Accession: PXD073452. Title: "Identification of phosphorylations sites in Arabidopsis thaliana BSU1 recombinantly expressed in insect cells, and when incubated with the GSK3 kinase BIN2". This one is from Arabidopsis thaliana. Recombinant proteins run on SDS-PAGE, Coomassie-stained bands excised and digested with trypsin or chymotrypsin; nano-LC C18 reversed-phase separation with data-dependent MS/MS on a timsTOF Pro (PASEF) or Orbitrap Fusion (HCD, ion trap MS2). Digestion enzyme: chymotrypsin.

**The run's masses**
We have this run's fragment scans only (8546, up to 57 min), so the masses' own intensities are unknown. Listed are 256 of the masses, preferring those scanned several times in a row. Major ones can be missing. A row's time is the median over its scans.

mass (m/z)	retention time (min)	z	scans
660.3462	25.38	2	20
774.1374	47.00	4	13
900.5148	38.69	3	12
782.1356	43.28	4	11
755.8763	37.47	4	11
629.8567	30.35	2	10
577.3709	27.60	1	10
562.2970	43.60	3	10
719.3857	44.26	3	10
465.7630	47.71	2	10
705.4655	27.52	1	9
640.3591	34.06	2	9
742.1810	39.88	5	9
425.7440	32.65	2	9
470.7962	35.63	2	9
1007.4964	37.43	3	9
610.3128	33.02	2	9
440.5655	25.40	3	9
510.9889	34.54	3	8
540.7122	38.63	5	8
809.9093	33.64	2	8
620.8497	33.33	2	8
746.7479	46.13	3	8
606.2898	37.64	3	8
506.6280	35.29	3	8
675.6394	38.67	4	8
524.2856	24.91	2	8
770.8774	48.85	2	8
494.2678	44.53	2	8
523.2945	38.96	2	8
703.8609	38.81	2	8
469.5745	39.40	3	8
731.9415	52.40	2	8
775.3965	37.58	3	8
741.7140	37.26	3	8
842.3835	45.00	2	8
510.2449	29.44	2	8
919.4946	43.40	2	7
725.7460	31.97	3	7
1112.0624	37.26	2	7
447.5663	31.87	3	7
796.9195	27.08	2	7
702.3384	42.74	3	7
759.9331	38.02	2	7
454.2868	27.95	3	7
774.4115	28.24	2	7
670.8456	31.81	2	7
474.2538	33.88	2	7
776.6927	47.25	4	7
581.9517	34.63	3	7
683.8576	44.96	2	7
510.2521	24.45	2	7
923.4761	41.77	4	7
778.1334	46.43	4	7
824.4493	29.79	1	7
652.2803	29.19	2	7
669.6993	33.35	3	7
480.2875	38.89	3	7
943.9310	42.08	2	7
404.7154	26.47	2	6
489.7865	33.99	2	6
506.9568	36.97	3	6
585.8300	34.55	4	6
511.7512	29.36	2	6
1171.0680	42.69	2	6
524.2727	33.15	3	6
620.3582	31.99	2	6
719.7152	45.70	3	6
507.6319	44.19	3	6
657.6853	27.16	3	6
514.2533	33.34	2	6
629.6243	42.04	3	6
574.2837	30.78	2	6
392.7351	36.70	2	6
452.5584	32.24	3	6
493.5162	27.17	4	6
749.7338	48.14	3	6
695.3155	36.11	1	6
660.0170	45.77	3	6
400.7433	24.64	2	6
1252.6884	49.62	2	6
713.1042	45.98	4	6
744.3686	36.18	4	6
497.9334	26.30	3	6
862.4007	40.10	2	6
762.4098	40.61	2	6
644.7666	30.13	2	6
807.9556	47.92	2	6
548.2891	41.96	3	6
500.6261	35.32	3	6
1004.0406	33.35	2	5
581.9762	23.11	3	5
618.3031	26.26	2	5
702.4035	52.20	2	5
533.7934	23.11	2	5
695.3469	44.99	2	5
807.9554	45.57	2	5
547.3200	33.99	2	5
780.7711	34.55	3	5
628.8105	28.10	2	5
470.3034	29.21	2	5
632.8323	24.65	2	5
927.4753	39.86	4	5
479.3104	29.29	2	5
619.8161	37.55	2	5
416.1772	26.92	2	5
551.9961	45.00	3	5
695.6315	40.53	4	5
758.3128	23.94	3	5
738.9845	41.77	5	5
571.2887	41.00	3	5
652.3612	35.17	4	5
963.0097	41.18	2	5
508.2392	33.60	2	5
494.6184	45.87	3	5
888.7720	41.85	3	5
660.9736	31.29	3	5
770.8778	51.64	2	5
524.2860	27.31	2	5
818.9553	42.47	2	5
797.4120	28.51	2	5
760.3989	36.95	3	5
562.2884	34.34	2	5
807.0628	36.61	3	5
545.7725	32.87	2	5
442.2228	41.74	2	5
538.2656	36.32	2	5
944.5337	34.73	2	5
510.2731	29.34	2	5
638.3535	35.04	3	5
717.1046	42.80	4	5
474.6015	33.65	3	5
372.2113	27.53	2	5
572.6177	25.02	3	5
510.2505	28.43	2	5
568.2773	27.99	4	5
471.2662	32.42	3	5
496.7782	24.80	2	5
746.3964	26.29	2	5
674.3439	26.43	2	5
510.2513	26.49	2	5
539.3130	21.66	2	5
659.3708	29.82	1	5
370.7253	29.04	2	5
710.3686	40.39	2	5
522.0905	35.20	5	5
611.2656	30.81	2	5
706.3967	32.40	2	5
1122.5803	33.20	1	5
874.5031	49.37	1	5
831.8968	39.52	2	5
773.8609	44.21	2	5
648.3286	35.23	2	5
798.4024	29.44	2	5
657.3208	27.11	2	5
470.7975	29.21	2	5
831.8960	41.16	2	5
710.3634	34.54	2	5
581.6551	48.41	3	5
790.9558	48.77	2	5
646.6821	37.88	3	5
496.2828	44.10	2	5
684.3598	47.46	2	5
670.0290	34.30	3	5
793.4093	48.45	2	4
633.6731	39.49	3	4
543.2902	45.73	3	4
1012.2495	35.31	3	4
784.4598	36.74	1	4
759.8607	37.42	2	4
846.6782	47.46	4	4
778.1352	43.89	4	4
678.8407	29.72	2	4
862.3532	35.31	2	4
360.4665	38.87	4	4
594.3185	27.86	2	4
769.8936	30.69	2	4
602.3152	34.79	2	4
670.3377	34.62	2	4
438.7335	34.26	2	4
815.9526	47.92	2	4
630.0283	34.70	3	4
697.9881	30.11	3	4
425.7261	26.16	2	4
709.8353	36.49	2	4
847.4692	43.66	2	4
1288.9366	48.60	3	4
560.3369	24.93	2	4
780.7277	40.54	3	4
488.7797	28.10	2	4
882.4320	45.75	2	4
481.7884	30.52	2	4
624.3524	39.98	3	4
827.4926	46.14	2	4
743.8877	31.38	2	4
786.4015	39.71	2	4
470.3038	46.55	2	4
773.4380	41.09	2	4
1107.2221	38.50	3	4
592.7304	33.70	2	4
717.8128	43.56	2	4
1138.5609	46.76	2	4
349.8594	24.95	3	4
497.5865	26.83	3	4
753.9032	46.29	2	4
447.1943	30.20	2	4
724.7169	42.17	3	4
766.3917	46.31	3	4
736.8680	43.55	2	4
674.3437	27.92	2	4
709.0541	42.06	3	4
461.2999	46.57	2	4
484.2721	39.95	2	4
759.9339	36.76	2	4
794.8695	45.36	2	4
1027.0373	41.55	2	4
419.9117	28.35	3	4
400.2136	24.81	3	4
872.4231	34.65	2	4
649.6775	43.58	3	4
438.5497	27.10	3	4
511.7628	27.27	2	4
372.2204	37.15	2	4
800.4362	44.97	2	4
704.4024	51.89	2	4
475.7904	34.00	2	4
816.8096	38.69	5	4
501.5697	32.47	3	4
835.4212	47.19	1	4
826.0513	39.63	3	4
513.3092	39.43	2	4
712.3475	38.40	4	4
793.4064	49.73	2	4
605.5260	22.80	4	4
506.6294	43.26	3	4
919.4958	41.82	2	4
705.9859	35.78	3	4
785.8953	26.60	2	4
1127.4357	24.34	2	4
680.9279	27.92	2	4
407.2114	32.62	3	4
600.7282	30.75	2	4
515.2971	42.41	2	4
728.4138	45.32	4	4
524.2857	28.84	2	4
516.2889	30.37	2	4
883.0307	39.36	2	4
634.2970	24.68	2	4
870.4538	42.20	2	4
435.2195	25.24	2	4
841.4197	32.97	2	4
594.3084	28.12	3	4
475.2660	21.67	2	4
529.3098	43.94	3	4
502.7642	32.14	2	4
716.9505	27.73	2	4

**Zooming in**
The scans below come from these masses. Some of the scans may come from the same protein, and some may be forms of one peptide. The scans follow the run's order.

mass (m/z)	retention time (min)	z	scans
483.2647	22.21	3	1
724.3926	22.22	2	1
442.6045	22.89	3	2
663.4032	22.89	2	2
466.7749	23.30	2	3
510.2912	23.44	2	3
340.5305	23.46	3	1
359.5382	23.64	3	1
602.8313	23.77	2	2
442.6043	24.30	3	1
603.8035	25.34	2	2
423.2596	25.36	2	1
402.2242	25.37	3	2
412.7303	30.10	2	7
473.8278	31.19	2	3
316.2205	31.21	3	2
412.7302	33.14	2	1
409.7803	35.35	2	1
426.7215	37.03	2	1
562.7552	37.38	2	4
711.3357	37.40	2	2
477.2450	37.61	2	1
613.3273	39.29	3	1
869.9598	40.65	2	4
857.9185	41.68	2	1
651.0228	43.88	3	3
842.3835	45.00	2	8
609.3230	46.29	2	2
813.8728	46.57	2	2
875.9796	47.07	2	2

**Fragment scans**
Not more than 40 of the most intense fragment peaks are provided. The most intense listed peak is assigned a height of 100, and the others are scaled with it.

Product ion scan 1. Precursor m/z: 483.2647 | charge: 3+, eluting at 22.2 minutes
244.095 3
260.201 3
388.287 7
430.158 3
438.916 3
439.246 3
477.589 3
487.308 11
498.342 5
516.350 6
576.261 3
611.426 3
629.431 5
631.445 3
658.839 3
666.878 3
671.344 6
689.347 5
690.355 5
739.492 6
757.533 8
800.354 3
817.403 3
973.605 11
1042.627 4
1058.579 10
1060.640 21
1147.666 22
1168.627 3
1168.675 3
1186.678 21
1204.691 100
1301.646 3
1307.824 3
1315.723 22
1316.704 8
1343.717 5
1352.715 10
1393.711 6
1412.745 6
Peak assignments:
ion	m/z
y2 +LK	260.201
y3 +K	388.287
y4 +Q	516.350
y5 +I	629.431
y6 +K	757.533
y8 +SE	973.605
y8++	487.308
y9 +S	1060.640
y10 +S	1147.666
y11 +G	1204.691
y12++ +Q	666.878
b2 +DQ	244.095
b12	1301.646
y4-H2O	498.342
y9-H2O	1042.627
y11-H2O	1186.678
y12-NH3	1315.723
prec-NH3+++	477.589
Assignment: DQGSSSEKIQKLK
ID confidence: 0.99

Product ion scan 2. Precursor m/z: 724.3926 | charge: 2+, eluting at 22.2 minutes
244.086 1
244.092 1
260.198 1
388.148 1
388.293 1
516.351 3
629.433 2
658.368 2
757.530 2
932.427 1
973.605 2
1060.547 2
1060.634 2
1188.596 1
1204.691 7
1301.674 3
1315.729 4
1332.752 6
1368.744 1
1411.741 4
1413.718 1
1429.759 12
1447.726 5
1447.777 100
The same neutral mass as scan 1, in a different charge state and at about the same time. The peaks in common include that scan's y2, y3, y4, y5, y6, y8, y9 and y11.
Peak assignments:
ion	m/z
y2 +LK	260.198
y3 +K	388.293
y4 +Q	516.351
y5 +I	629.433
y6 +K	757.530
y8 +SE	973.605
y9 +S	1060.634
y11 +GS	1204.691
y12 +Q	1332.752
b2 +DQ	244.092
b4 +GS	388.148
b9	932.427
b11 +QK	1188.596
b12 +L	1301.674
y12-NH3	1315.729
y12-NH3++	658.368
prec	1447.777
Assignment: DQGSSSEKIQKLK
ID confidence: 0.99

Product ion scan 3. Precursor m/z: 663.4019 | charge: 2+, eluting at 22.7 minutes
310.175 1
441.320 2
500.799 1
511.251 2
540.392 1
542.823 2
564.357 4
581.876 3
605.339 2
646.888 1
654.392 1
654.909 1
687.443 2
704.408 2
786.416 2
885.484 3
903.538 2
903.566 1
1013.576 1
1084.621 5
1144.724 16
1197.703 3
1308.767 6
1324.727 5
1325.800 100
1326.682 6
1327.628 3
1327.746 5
Peak assignments:
ion	m/z
y2 +KY	310.175
y4 +NS	511.251
y6 +FK	786.416
y7 +V	885.484
y8 +K	1013.576
y9 +A	1084.621
y10 +I	1197.703
b4	441.320
b5 +V	540.392
b10	1144.724
b10-NH3++	564.357
prec-H2O++	654.392
prec	1325.800
Assignment: KIAKVFKNSKY
ID confidence: 0.99

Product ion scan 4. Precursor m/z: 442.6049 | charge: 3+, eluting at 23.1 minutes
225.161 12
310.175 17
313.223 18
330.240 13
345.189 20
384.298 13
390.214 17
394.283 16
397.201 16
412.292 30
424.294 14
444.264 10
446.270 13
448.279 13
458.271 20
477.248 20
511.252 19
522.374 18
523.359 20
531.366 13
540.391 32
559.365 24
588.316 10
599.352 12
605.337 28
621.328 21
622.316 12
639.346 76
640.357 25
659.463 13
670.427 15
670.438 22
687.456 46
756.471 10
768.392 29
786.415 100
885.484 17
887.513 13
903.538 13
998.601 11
Same neutral mass as scan 3, in a different charge state and at about the same time. Recurring here: scan 3's b5, y2, y4, y6 and y7.
Peak assignments:
ion	m/z
y2 +KY	310.175
y4 +NS	511.252
y5 +K	639.346
y6 +F	786.415
y7 +V	885.484
y10++ +IAK	599.352
b3 +KIA	313.223
b5 +KV	540.391
b6 +F	687.456
y5-NH3	622.316
b2-NH3	225.161
b4-NH3	424.294
b5-H2O	522.374
b5-NH3	523.359
b6-NH3	670.427
a6	659.463
internal FKN	390.214
internal IAKV	412.292
internal KNSK	458.271
internal FKNS	477.248
Assignment: KIAKVFKNSKY
ID confidence: 0.99

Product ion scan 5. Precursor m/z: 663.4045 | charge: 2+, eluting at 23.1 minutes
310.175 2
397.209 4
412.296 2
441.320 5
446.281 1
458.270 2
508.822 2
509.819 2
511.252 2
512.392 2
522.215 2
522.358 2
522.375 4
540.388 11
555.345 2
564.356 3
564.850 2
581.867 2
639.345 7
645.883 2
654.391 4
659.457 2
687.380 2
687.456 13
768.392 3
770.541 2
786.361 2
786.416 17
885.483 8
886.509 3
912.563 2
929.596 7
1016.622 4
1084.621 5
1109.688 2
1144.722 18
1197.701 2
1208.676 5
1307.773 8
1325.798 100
The same neutral mass as scan 4, in a different charge state and at about the same time. Shared peaks include that scan's b5, b6, y2, y4, y5, y6 and y7.
Peak assignments:
ion	m/z
y2 +KY	310.175
y3 +S	397.209
y4 +N	511.252
y5 +K	639.345
y6 +F	786.416
y7 +V	885.483
y9 +AK	1084.621
y10 +I	1197.701
b4	441.320
b5 +V	540.388
b6 +F	687.456
b8 +KN	929.596
b9 +S	1016.622
b9++	508.822
b10 +K	1144.722
b5-H2O	522.375
b8-NH3	912.563
b10-NH3++	564.356
a5	512.392
a6	659.457
prec-H2O++	654.391
prec	1325.798
internal KNSK	458.270
Assignment: KIAKVFKNSKY
ID confidence: 0.99

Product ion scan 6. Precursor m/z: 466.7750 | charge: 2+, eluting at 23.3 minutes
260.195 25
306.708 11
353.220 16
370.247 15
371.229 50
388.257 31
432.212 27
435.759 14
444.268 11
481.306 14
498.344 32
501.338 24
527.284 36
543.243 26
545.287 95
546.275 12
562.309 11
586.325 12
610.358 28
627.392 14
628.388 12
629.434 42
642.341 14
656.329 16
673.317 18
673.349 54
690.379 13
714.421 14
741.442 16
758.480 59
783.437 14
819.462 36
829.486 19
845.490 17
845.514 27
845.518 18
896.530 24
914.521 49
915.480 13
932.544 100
Peak assignments:
ion	m/z
y2 +KL	260.195
y3 +Q	388.257
y4 +I	501.338
y5 +K	629.434
y6 +E	758.480
y7 +S	845.514
b4	432.212
b5 +I	545.287
b6 +Q	673.349
y3-H2O	370.247
y3-NH3	371.229
y5-NH3++	306.708
y6-NH3	741.442
b5-H2O	527.284
b6-NH3	656.329
b7-H2O	783.437
prec	932.544
Assignment: SSEKIQKL
ID confidence: 0.99

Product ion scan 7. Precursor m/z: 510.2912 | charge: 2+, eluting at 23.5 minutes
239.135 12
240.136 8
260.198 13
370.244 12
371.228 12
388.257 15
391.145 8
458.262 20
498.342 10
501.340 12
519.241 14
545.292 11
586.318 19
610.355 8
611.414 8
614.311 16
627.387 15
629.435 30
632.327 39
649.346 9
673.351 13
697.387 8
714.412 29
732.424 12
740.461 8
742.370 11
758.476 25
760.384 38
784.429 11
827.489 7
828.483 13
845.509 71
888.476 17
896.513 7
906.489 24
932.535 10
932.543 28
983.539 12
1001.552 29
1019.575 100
Compared with scan 6, the neutral mass is about 87.03 Da heavier. Recurring here: that scan's y2, y3, y4, y5, y6 and y7. Shifted by that mass: scan 6's b4 to 519.241 (b5 here), b5 to 632.327 (b6 here), b6 to 760.384 (b7 here).
Peak assignments:
ion	m/z
y2 +KL	260.198
y3 +Q	388.257
y4 +I	501.340
y5 +K	629.435
y6 +E	758.476
y7 +S	845.509
y8 +S	932.543
b4	391.145
b5 +K	519.241
b6 +I	632.327
b7 +Q	760.384
b8 +K	888.476
y3-H2O	370.244
y3-NH3	371.228
y6-H2O	740.461
y7-NH3	828.483
y8-NH3++	458.262
b6-H2O	614.311
b7-H2O	742.370
prec	1019.575
internal KIQK	498.342
Assignment: SSSEKIQKL
ID confidence: 0.99

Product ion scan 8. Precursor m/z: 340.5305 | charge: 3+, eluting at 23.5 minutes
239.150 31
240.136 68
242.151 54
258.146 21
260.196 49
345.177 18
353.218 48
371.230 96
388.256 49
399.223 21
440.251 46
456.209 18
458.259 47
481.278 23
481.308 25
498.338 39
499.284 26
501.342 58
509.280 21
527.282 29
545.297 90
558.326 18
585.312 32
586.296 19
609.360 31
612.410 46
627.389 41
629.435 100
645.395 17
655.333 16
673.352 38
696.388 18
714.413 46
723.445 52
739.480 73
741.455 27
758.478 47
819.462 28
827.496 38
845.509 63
Same neutral mass as scan 7, in a different charge state and at about the same time. Shared peaks include that scan's y2, y3, y4, y5, y6 and y7.
Peak assignments:
ion	m/z
y2 +KL	260.196
y3 +Q	388.256
y4 +I	501.342
y5 +K	629.435
y6 +E	758.478
y7 +S	845.509
y3-NH3	371.230
y5-NH3	612.410
y6-NH3	741.455
y7-H2O	827.496
y8-NH3++	458.259
internal SEK	345.177
internal KIQK	498.338
Assignment: SSSEKIQKL
ID confidence: 0.99

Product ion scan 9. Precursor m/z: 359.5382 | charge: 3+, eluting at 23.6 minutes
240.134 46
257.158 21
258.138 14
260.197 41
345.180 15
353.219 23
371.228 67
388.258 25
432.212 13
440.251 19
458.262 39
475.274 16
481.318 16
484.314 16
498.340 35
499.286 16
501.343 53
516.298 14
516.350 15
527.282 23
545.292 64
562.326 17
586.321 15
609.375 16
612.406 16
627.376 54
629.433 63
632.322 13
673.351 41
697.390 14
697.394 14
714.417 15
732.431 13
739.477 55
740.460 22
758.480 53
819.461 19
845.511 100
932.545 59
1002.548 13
Compared with scan 8, the neutral mass is about 57.02 Da heavier. Recurring here: scan 8's y2, y3, y4, y5, y6 and y7.
Peak assignments:
ion	m/z
y2 +KL	260.197
y3 +Q	388.258
y4 +I	501.343
y5 +K	629.433
y6 +E	758.480
y7 +S	845.511
y8 +S	932.545
b7++	345.180
y3-NH3	371.228
y4-NH3	484.314
y5-NH3	612.406
y6-H2O	740.460
y8-NH3++	458.262
y9-NH3	1002.548
internal SSEK	432.212
internal KIQK	498.340
internal EKIQ	499.286
Assignment: GSSSEKIQKL
ID confidence: 0.99

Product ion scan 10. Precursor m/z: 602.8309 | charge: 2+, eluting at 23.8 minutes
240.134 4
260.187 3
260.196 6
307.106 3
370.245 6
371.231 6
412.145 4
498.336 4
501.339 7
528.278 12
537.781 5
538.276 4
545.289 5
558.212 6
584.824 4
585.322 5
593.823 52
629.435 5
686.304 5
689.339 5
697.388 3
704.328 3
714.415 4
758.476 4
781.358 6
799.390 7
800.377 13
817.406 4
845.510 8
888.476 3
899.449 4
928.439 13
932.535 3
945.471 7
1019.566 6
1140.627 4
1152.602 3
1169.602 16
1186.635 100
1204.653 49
Against scan 9, the neutral mass is about 128.05 Da heavier. The peaks in common include scan 9's y2, y4, y5, y6, y7 and y8.
Peak assignments:
ion	m/z
y2 +KL	260.196
y4 +IQ	501.339
y5 +K	629.435
y6 +E	758.476
y7 +S	845.510
y8 +S	932.535
y9 +S	1019.566
b7	704.328
b8 +I	817.406
b9 +Q	945.471
y3-H2O	370.245
y3-NH3	371.231
b6-H2O	558.212
b7-H2O	686.304
b8-H2O	799.390
b8-NH3	800.377
b9-NH3	928.439
b10-H2O++	528.278
prec-H2O++	593.823
prec	1204.653
internal KIQK	498.336
Assignment: QGSSSEKIQKL
ID confidence: 0.99

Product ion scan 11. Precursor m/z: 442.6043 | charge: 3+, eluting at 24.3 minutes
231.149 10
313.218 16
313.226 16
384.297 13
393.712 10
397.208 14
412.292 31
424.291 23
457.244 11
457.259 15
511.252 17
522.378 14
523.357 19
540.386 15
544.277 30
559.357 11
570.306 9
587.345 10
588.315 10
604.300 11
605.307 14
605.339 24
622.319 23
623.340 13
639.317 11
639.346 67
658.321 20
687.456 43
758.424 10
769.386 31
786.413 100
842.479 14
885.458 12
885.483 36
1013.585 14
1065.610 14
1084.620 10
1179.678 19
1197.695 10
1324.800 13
The same precursor as scan 4. Recurring here: that scan's b3, b5, b6, y4, y5, y6 and y7.
Peak assignments:
ion	m/z
y3 +SKY	397.208
y4 +N	511.252
y5 +K	639.346
y6 +F	786.413
y6++	393.712
y7 +V	885.483
y8 +K	1013.585
y9 +A	1084.620
y10 +I	1197.695
b3 +KIA	313.226
b5 +KV	540.386
b6 +F	687.456
y5-NH3	622.319
y6-NH3	769.386
y10-H2O	1179.678
b4-NH3	424.291
b5-H2O	522.378
b5-NH3	523.357
internal IAKV	412.292
Assignment: KIAKVFKNSKY
ID confidence: 0.99

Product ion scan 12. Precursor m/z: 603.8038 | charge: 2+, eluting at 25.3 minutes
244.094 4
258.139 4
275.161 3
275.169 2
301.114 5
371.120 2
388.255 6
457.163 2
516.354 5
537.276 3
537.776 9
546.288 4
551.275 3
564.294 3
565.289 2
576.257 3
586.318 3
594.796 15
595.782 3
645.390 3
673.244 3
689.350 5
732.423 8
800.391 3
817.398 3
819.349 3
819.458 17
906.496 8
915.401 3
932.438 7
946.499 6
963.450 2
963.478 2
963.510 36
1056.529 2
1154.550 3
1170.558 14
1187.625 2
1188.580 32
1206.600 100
Relative to scan 2, the neutral mass is about 241.18 Da lighter. The peaks in common include that scan's b2 and b9. Moved by the same mass: that scan's y4 to 275.169 (y2 here), y5 to 388.255 (y3 here), y6 to 516.354 (y4 here), y8 to 732.423 (y6 here), y9 to 819.458 (y7 here).
Peak assignments:
ion	m/z
y2 +QK	275.169
y3 +I	388.255
y4 +K	516.354
y5 +E	645.390
y6 +S	732.423
y7 +S	819.458
y8 +S	906.496
y9 +G	963.510
y10++ +Q	546.288
b2 +DQ	244.094
b3 +G	301.114
b8	819.349
b9 +I	932.438
y10-H2O++	537.276
y10-NH3++	537.776
b4-NH3	371.120
b5-H2O	457.163
b7-H2O	673.244
b9-NH3	915.401
prec-H2O++	594.796
prec	1206.600
Assignment: DQGSSSEKIQK
ID confidence: 0.99

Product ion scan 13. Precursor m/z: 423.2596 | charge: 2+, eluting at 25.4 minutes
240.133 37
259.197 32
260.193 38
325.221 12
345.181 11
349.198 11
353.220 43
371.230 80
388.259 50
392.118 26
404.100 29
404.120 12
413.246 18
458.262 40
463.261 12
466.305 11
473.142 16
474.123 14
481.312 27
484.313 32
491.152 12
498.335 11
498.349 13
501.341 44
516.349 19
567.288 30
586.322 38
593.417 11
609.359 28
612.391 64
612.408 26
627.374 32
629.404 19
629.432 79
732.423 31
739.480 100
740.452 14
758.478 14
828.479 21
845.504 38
Compared with scan 6, this peptide measures about 87.03 Da lighter. The peaks in common include that scan's y2, y3, y4, y5 and y6. Moved by the same mass: that scan's b4 to 345.181 (b3 here), b5 to 458.262 (b4 here), b6 to 586.322 (b5 here).
Peak assignments:
ion	m/z
y2 +KL	260.193
y3 +Q	388.259
y4 +I	501.341
y5 +K	629.432
y6 +E	758.478
b3 +SEK	345.181
b4 +I	458.262
b5 +Q	586.322
y3-NH3	371.230
y4-NH3	484.313
y5-NH3	612.408
b6-NH3++	349.198
Assignment: SEKIQKL
ID confidence: 0.99

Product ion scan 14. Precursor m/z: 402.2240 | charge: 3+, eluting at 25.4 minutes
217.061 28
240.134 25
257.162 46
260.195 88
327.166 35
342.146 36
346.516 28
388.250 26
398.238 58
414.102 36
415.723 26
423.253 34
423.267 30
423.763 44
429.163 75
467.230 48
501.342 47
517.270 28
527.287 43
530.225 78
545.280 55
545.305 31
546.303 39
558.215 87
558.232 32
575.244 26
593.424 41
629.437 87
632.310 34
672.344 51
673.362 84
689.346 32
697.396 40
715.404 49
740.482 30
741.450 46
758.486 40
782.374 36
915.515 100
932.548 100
The same neutral mass as scan 10, in a different charge state, but 2 min later. The peaks in common include scan 10's y2, y4, y5, y6 and y8.
Peak assignments:
ion	m/z
y2 +KL	260.195
y3 +Q	388.250
y4 +I	501.342
y5 +K	629.437
y6 +E	758.486
y7++ +S	423.253
y8 +S	932.548
y6-NH3	741.450
y8-NH3	915.515
b4-H2O	342.146
b6-H2O	558.215
Assignment: QGSSSEKIQKL
ID confidence: 0.99

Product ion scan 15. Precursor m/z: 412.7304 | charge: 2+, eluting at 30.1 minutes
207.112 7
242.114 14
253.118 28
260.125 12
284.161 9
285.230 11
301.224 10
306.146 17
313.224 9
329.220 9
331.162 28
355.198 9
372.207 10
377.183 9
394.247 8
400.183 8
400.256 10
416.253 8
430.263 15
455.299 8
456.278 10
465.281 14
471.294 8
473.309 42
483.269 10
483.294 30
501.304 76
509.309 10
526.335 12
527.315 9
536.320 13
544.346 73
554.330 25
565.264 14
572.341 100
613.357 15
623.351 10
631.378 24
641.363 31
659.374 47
Peak assignments:
ion	m/z
y2 +SF	253.118
b3 +KLS	329.220
b4 +T	430.263
b5 +A	501.304
b6 +A	572.341
b7 +S	659.374
y3-H2O	306.146
y4-H2O	377.183
y6-H2O	565.264
b5-H2O	483.294
b6-H2O	554.330
b7-H2O	641.363
a3	301.224
a5	473.309
a6	544.346
a7	631.378
internal STA-H2O	242.114
internal STA	260.125
internal STAA	331.162
Assignment: KLSTAASF
ID confidence: 0.99

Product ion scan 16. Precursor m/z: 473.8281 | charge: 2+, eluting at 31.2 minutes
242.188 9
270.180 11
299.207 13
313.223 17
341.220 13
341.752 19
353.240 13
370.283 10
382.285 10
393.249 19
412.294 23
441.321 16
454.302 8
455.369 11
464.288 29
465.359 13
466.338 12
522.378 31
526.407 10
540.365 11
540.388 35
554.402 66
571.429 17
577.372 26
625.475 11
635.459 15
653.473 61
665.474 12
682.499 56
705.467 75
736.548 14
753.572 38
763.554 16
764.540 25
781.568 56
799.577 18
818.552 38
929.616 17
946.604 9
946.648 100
Peak assignments:
ion	m/z
y3 +KVF	393.249
y4 +A	464.288
y5 +I	577.372
y6 +K	705.467
y6++	353.240
y7 +L	818.552
b2 +KL	242.188
b3 +K	370.283
b5 +IA	554.402
b6 +K	682.499
b6++	341.752
b7 +V	781.568
b4-H2O	465.359
b4-NH3	466.338
b6-NH3	665.474
b7-H2O	763.554
b7-NH3	764.540
b7-H2O++	382.285
a5	526.407
a7	753.572
prec	946.648
internal AKV	299.207
internal KIA	313.223
internal IAKV	412.294
internal KIAK	441.321
Assignment: KLKIAKVF
ID confidence: 0.99

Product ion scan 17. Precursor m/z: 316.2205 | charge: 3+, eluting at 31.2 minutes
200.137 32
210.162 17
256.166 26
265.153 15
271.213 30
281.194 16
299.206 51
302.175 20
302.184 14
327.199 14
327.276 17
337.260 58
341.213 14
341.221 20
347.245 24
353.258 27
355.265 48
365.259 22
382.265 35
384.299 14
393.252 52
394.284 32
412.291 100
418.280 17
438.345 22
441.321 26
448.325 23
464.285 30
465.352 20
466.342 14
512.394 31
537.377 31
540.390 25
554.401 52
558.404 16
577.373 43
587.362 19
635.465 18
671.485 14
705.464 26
Same neutral mass as scan 16, in a different charge state and at about the same time. Recurring here: that scan's b5, y3, y4, y5 and y6.
Peak assignments:
ion	m/z
y2 +VF	265.153
y3 +K	393.252
y4 +A	464.285
y5 +I	577.373
y6 +K	705.464
b5	554.401
b3-NH3	353.258
b4-H2O	465.352
b4-NH3	466.342
b5-NH3	537.377
internal AKV	299.206
internal IAKV	412.291
Assignment: KLKIAKVF
ID confidence: 0.99

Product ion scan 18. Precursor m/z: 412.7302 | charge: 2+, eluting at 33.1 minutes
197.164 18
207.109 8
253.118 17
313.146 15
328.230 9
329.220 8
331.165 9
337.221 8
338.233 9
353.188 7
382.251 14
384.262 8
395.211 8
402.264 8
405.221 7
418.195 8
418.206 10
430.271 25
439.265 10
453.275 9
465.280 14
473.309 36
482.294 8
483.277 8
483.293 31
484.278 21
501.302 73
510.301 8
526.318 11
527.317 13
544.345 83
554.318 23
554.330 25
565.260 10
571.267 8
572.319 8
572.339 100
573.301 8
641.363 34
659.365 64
Same precursor as scan 15, but 3 min later. Shared peaks include scan 15's b3, b4, b5, b6, b7 and y2.
Peak assignments:
ion	m/z
y2 +SF	253.118
b3 +KLS	329.220
b4 +T	430.271
b5 +A	501.302
b6 +A	572.339
b7 +S	659.365
y6-H2O	565.260
b5-H2O	483.293
b5-NH3	484.278
b6-H2O	554.330
b7-H2O	641.363
a5	473.309
a6	544.345
Assignment: KLSTAASF
ID confidence: 0.90

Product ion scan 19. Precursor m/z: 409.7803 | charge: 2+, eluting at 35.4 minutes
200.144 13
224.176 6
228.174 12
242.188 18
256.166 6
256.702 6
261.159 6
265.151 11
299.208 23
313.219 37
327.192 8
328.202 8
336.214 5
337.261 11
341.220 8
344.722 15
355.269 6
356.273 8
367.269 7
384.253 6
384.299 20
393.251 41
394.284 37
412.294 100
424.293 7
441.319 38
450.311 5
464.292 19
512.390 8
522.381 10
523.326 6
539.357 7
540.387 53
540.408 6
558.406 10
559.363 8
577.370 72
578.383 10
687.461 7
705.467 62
Compared with scan 17, the neutral mass is about 128.09 Da lighter. Shared peaks include scan 17's y2, y3, y4, y5 and y6.
Peak assignments:
ion	m/z
y2 +VF	265.151
y3 +K	393.251
y4 +A	464.292
y5 +I	577.370
y6 +K	705.467
b2 +LK	242.188
b3 +I	355.269
y6-NH3++	344.722
b2-H2O	224.176
b3-H2O	337.261
internal AKV	299.208
internal IAKV	412.294
internal KIAK	441.319
Assignment: LKIAKVF
ID confidence: 0.99

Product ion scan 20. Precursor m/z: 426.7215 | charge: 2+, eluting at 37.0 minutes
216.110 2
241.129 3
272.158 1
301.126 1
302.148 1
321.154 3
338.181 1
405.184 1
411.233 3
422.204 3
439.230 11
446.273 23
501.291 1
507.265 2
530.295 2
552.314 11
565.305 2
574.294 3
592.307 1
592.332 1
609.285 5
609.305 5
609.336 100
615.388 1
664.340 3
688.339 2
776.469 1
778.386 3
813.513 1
Peak assignments:
ion	m/z
y2 +RY	338.181
y3 +T	439.230
y4 +L	552.314
y5 +G	609.336
b3 +GWG	301.126
y2-NH3	321.154
y3-NH3	422.204
y5-NH3	592.307
y6-NH3	778.386
internal GLT	272.158
Assignment: GWGLTRY
ID confidence: 0.99

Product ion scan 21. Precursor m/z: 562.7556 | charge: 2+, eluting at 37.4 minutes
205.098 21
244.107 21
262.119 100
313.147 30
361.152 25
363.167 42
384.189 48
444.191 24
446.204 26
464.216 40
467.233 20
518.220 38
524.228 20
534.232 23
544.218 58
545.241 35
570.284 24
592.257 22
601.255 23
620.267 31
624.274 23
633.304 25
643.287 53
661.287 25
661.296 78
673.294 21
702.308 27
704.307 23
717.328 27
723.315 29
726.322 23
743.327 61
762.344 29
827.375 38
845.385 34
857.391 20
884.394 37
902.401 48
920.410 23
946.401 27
Peak assignments:
ion	m/z
y1 +W	205.098
y2 +G	262.119
y3 +T	363.167
y4 +T	464.216
y6 +C(cam)V	723.315
b7	661.296
b8 +T	762.344
b10 +TG	920.410
y2-H2O	244.107
y4-H2O	446.204
b5-H2O	384.189
b6-H2O	544.218
b7-H2O	643.287
b9-H2O	845.385
b10-H2O	902.401
a7	633.304
internal TC(cam)V	361.152
Assignment: AAGTTC(cam)VTTGW
ID confidence: 0.99

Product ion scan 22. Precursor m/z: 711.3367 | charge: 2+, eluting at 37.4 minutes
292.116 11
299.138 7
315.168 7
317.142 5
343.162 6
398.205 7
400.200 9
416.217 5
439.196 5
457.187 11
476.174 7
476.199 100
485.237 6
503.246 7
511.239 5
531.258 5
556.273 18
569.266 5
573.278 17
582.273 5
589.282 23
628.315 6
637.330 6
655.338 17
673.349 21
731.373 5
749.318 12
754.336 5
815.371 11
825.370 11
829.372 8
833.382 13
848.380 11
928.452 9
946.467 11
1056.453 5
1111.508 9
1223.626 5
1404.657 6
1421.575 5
Peak assignments:
ion	m/z
y3 +ASD	292.116
y5 +PS	476.199
y6 +L	589.282
y7 +C(cam)	749.318
y8 +V	848.380
b3 +SQT	317.142
b4 +V	416.217
b5 +S	503.246
b7 +AV	673.349
b8 +C(cam)	833.382
b9 +L	946.467
b3-H2O	299.138
b4-H2O	398.205
b5-H2O	485.237
b6-H2O	556.273
b7-H2O	655.338
b8-H2O	815.371
b9-H2O	928.452
internal PSAS	343.162
Assignment: SQTVSAVC(cam)LPSASD
ID confidence: 0.99

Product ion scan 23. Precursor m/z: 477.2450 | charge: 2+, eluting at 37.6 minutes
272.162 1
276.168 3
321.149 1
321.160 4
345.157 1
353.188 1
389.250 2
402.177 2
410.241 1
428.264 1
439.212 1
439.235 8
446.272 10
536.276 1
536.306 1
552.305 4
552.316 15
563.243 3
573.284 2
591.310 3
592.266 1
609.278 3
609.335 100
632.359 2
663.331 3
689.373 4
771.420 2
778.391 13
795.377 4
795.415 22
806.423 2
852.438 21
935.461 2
Compared with scan 20, this peptide measures about 101.05 Da heavier. The peaks in common include scan 20's y3, y4 and y5. Shifted by that mass: that scan's b3 to 402.177 (b4 here).
Peak assignments:
ion	m/z
y3 +TRY	439.235
y4 +L	552.316
y5 +G	609.335
y6 +W	795.415
y7 +G	852.438
b3 +TGW	345.157
b4 +G	402.177
y2-NH3	321.160
y6-NH3	778.391
internal GLT	272.162
internal GLTR	428.264
Assignment: TGWGLTRY
ID confidence: 0.99

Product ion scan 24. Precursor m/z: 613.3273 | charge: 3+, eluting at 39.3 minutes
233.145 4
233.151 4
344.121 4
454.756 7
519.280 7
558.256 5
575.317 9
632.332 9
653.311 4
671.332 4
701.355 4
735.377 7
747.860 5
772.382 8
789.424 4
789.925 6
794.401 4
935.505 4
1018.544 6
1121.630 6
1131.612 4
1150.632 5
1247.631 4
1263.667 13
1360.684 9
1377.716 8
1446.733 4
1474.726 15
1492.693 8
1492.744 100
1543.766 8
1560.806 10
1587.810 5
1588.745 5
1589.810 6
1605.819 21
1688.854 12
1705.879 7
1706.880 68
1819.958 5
Peak assignments:
ion	m/z
y2 +TL	233.151
b6	735.377
b8 +SL	935.505
b10++ +TI	575.317
b11 +N	1263.667
b11++	632.332
b12 +N	1377.716
b13 +D	1492.744
b14 +I	1605.819
b15 +T	1706.880
y6-H2O	671.332
y14-H2O++	789.424
b9-H2O	1018.544
b10-H2O	1131.612
b12-NH3	1360.684
b13-H2O	1474.726
b14-H2O	1587.810
b14-H2O++	794.401
b15-H2O	1688.854
internal NND	344.121
y14-H2O++ M+1	789.925
Assignment: KNSKYNSLTINNDITL
ID confidence: 0.99

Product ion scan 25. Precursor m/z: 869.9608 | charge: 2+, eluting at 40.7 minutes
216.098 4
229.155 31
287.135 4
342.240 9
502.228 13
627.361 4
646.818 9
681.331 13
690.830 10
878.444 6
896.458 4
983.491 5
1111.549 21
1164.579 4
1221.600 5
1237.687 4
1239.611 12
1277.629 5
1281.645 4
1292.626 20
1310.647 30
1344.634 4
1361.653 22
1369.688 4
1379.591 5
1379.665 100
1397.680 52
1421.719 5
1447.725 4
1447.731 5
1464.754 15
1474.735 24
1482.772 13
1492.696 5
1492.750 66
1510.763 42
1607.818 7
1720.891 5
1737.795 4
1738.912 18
Peak assignments:
ion	m/z
y2 +PL	229.155
y3 +L	342.240
y11	1237.687
b2 +TN	216.098
b3 +A	287.135
b5 +NT	502.228
b9	983.491
b10 +Q	1111.549
b11 +Q	1239.611
b12 +A	1310.647
b13 +S	1397.680
b14 +L	1510.763
b15 +P	1607.818
b11-H2O	1221.600
b12-H2O	1292.626
b12-H2O++	646.818
b13-H2O	1379.665
b13-NH3++	690.830
b14-H2O	1492.750
a13	1369.688
a14	1482.772
prec	1738.912
Assignment: TNANTPDRLQQASLPL
ID confidence: 0.99

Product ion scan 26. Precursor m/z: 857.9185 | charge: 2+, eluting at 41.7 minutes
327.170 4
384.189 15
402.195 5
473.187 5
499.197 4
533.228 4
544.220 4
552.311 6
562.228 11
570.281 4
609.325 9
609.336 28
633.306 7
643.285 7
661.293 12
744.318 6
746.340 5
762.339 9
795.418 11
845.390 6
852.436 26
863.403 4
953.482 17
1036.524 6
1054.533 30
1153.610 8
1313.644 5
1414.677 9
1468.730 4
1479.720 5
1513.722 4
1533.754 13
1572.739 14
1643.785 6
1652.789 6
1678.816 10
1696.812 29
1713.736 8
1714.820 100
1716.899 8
Against scan 21, the neutral mass is about 590.33 Da heavier. Recurring here: that scan's b7 and b8. Shifted by that mass: that scan's y1 to 795.418 (y6 here), y2 to 852.436 (y7 here), y3 to 953.482 (y8 here), y4 to 1054.533 (y9 here), y6 to 1313.644 (y11 here).
Peak assignments:
ion	m/z
y4	552.311
y5 +G	609.336
y6 +W	795.418
y7 +G	852.436
y8 +T	953.482
y9 +T	1054.533
y10 +V	1153.610
y11 +C(cam)	1313.644
y12 +T	1414.677
y14 +GT	1572.739
y15 +A	1643.785
b5	402.195
b6 +C(cam)	562.228
b7 +V	661.293
b8 +T	762.339
b9 +T	863.403
b15	1533.754
y9-H2O	1036.524
b5-H2O	384.189
b6-H2O	544.220
b7-H2O	643.285
b9-H2O	845.390
a7	633.306
prec	1714.820
Assignment: AAGTTC(cam)VTTGWGLTRY
ID confidence: 0.99

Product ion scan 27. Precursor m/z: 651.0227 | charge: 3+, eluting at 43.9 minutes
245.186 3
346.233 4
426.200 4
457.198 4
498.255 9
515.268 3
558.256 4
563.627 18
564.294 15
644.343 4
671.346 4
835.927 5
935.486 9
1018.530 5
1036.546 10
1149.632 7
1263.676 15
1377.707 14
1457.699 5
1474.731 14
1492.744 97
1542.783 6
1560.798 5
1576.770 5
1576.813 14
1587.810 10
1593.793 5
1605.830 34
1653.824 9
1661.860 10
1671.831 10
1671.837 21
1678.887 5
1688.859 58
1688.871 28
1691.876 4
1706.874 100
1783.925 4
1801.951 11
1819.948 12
Compared with scan 24, the neutral mass is about 113.09 Da heavier. Recurring here: scan 24's b8, b11, b12, b13, b14 and b15. Moved by the same mass: scan 24's y2 to 346.233 (y3 here).
Peak assignments:
ion	m/z
y2 +LL	245.186
y3 +T	346.233
b8	935.486
b9 +T	1036.546
b10 +I	1149.632
b11 +N	1263.676
b12 +N	1377.707
b13 +D	1492.744
b14 +I	1605.830
b15 +T	1706.874
b16 +L	1819.948
y15-NH3	1691.876
b9-H2O	1018.530
b13-H2O	1474.731
b14-H2O	1587.810
b15-H2O	1688.859
b16-H2O	1801.951
a15	1678.887
Assignment: KNSKYNSLTINNDITLL
ID confidence: 0.99

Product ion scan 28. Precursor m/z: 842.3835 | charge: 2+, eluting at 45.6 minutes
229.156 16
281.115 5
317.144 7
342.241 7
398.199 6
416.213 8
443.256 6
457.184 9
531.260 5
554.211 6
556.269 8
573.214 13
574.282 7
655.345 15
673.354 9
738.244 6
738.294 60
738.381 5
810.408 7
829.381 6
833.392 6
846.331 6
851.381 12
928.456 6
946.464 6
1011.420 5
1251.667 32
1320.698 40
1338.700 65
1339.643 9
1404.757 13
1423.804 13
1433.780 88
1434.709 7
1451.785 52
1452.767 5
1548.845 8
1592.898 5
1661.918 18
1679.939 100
Relative to scan 22, this peptide measures about 262.09 Da heavier. Recurring here: scan 22's b3, b4, b7, b8 and b9. Shifted by that mass: that scan's y3 to 554.211 (y5 here), y5 to 738.294 (y7 here), y6 to 851.381 (y8 here), y7 to 1011.420 (y9 here).
Peak assignments:
ion	m/z
y2 +DF	281.115
y5 +ASD	554.211
y7 +PS	738.294
y8 +L	851.381
y9 +C(cam)	1011.420
b3 +SQT	317.144
b4 +V	416.213
b6 +SA	574.282
b7 +V	673.354
b8 +C(cam)	833.392
b9 +L	946.464
b4-H2O	398.199
b6-H2O	556.269
b7-H2O	655.345
b9-H2O	928.456
internal PSASDD	573.214
Assignment: SQTVSAVC(cam)LPSASDDF
ID confidence: 0.99

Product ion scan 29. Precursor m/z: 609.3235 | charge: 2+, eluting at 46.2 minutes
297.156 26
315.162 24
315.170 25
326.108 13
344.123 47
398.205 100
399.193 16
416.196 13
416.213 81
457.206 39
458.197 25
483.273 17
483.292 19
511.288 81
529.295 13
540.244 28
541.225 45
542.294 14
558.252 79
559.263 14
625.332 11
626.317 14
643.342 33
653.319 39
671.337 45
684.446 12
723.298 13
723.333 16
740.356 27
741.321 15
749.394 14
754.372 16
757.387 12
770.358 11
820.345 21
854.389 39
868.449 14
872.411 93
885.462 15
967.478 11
Compared with scan 24, the neutral mass is about 620.33 Da lighter. Shifted by that mass: scan 24's b11 to 643.342 (b6 here), b12 to 757.387 (b7 here), b13 to 872.411 (b8 here).
Peak assignments:
ion	m/z
b3 +NSL	315.162
b4 +T	416.213
b5 +I	529.295
b6 +N	643.342
b7 +N	757.387
b8 +D	872.411
y6-H2O	671.337
y8-H2O	885.462
b3-H2O	297.156
b4-H2O	398.205
b4-NH3	399.193
b5-H2O	511.288
b6-H2O	625.332
b6-NH3	626.317
b7-NH3	740.356
b8-H2O	854.389
b9-H2O	967.478
internal NND	344.123
internal INND	457.206
Assignment: NSLTINNDITL
ID confidence: 0.95

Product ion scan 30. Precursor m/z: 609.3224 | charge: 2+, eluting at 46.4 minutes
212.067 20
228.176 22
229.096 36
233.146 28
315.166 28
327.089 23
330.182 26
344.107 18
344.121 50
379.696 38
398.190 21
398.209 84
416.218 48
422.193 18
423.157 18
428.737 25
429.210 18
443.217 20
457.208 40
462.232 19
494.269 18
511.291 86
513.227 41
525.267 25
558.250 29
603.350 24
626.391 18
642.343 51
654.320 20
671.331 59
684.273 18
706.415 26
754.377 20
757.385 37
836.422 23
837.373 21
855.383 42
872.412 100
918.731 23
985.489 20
Same precursor as scan 29 and at about the same time. Shared peaks include that scan's b3, b4, b7 and b8.
Peak assignments:
ion	m/z
y2 +TL	233.146
b3 +NSL	315.166
b4 +T	416.218
b7 +INN	757.385
b8 +D	872.412
b9 +I	985.489
y6-H2O	671.331
b4-H2O	398.209
b5-H2O	511.291
b8-NH3	855.383
internal NND	344.121
Assignment: NSLTINNDITL
ID confidence: 0.99

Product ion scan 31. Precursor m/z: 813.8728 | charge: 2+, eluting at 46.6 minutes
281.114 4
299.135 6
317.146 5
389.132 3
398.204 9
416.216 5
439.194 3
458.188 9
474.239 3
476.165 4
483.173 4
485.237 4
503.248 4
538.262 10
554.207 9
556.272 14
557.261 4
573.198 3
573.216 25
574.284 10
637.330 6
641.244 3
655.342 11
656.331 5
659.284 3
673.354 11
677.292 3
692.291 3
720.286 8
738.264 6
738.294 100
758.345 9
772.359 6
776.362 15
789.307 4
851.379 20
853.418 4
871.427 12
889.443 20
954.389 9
Against scan 28, this peptide measures about 57.02 Da lighter. Recurring here: that scan's b3, b4, b6, b7, y2, y5, y7 and y8. Shifted by that mass: scan 28's b8 to 776.362, b9 to 889.443, y9 to 954.389.
Peak assignments:
ion	m/z
y2 +DF	281.114
y4 +SD	483.173
y5 +A	554.207
y6 +S	641.244
y7 +P	738.294
y8 +L	851.379
y9 +C	954.389
b3 +SQT	317.146
b4 +V	416.216
b5 +S	503.248
b6 +A	574.284
b7 +V	673.354
b8 +C	776.362
b9 +L	889.443
y7-H2O	720.286
b3-H2O	299.135
b4-H2O	398.204
b5-H2O	485.237
b6-H2O	556.272
b6-NH3	557.261
b7-H2O	655.342
b7-NH3	656.331
b8-H2O	758.345
b9-H2O	871.427
internal ASDD	389.132
internal PSASD	458.188
internal PSASDD	573.216
Assignment: SQTVSAVCLPSASDDF
ID confidence: 0.99

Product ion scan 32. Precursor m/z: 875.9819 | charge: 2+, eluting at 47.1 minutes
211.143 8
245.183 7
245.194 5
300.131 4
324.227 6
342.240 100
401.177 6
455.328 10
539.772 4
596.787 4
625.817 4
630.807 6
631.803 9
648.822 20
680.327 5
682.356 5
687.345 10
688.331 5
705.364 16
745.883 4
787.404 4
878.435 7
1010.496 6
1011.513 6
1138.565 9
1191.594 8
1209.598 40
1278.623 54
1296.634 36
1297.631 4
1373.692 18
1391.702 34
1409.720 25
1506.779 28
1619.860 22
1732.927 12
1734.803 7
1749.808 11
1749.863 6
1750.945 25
Peak assignments:
ion	m/z
y2 +LL	245.183
y3 +P	342.240
y4 +L	455.328
b3 +NAN	300.131
b4 +T	401.177
b9	1010.496
b10 +Q	1138.565
b11 +A	1209.598
b12 +S	1296.634
b12++	648.822
b13 +L	1409.720
b13++	705.364
b14 +P	1506.779
b15 +L	1619.860
y3-H2O	324.227
b11-H2O	1191.594
b11-NH3++	596.787
b12-H2O	1278.623
b13-H2O	1391.702
prec	1750.945
internal LP	211.143
b12 M+1	1297.631
Assignment: NANTPDRLQQASLPLL
ID confidence: 0.99

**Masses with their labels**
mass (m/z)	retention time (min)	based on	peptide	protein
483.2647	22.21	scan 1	DQGSSSEKIQKLK	Chymotrypsinogen A (P00766) of Bos taurus, a contaminant
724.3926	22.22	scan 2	DQGSSSEKIQKLK	Chymotrypsinogen A (P00766) of Bos taurus, a contaminant
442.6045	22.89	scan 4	KIAKVFKNSKY	Chymotrypsinogen A (P00766) of Bos taurus, a contaminant
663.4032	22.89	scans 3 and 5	KIAKVFKNSKY	Chymotrypsinogen A (P00766) of Bos taurus, a contaminant
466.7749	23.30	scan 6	SSEKIQKL	Chymotrypsinogen A (P00766) of Bos taurus, a contaminant
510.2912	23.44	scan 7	SSSEKIQKL	Chymotrypsinogen A (P00766) of Bos taurus, a contaminant
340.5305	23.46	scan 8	SSSEKIQKL	Chymotrypsinogen A (P00766) of Bos taurus, a contaminant
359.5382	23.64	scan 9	GSSSEKIQKL	Chymotrypsinogen A (P00766) of Bos taurus, a contaminant
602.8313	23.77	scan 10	QGSSSEKIQKL	Chymotrypsinogen A (P00766) of Bos taurus, a contaminant
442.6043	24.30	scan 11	KIAKVFKNSKY	Chymotrypsinogen A (P00766) of Bos taurus, a contaminant
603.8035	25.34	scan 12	DQGSSSEKIQK	Chymotrypsinogen A (P00766) of Bos taurus, a contaminant
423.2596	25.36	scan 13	SEKIQKL	Chymotrypsinogen A (P00766) of Bos taurus, a contaminant
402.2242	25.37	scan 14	QGSSSEKIQKL	Chymotrypsinogen A (P00766) of Bos taurus, a contaminant
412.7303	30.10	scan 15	KLSTAASF	Chymotrypsinogen A (P00766) of Bos taurus, a contaminant
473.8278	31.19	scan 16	KLKIAKVF	Chymotrypsinogen A (P00766) of Bos taurus, a contaminant
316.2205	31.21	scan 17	KLKIAKVF	Chymotrypsinogen A (P00766) of Bos taurus, a contaminant
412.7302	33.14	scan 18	KLSTAASF	Chymotrypsinogen A (P00766) of Bos taurus, a contaminant
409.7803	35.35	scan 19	LKIAKVF	Chymotrypsinogen A (P00766) of Bos taurus, a contaminant
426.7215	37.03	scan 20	GWGLTRY	Chymotrypsinogen A (P00766) of Bos taurus, a contaminant
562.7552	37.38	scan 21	AAGTTC(cam)VTTGW	Chymotrypsinogen A (P00766) of Bos taurus, a contaminant
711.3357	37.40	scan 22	SQTVSAVC(cam)LPSASD	Chymotrypsinogen A (P00766) of Bos taurus, a contaminant
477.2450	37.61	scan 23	TGWGLTRY	Chymotrypsinogen A (P00766) of Bos taurus, a contaminant
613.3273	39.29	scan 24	KNSKYNSLTINNDITL	Chymotrypsinogen A (P00766) of Bos taurus, a contaminant
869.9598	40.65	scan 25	TNANTPDRLQQASLPL	Chymotrypsinogen A (P00766) of Bos taurus, a contaminant
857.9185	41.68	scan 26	AAGTTC(cam)VTTGWGLTRY	Chymotrypsinogen A (P00766) of Bos taurus, a contaminant
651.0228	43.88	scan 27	KNSKYNSLTINNDITLL	Chymotrypsinogen A (P00766) of Bos taurus, a contaminant
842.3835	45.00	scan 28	SQTVSAVC(cam)LPSASDDF	Chymotrypsinogen A (P00766) of Bos taurus, a contaminant
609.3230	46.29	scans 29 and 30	NSLTINNDITL	Chymotrypsinogen A (P00766) of Bos taurus, a contaminant
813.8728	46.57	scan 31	SQTVSAVCLPSASDDF	Chymotrypsinogen A (P00766) of Bos taurus, a contaminant
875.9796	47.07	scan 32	NANTPDRLQQASLPLL	Chymotrypsinogen A (P00766) of Bos taurus, a contaminant

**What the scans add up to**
- Scans 1, 2, 3, 4, 5, 6, 7, 8, 9, 10, 11, 12, 13, 14, 15, 16, 17, 18, 19, 20, 21, 22, 23, 24, 25, 26, 27, 28, 29, 30, 31 and 32: 22 peptides of Chymotrypsinogen A (P00766, Bos taurus), a common contaminant. These scans cover residues 72-163 of its 245 residues.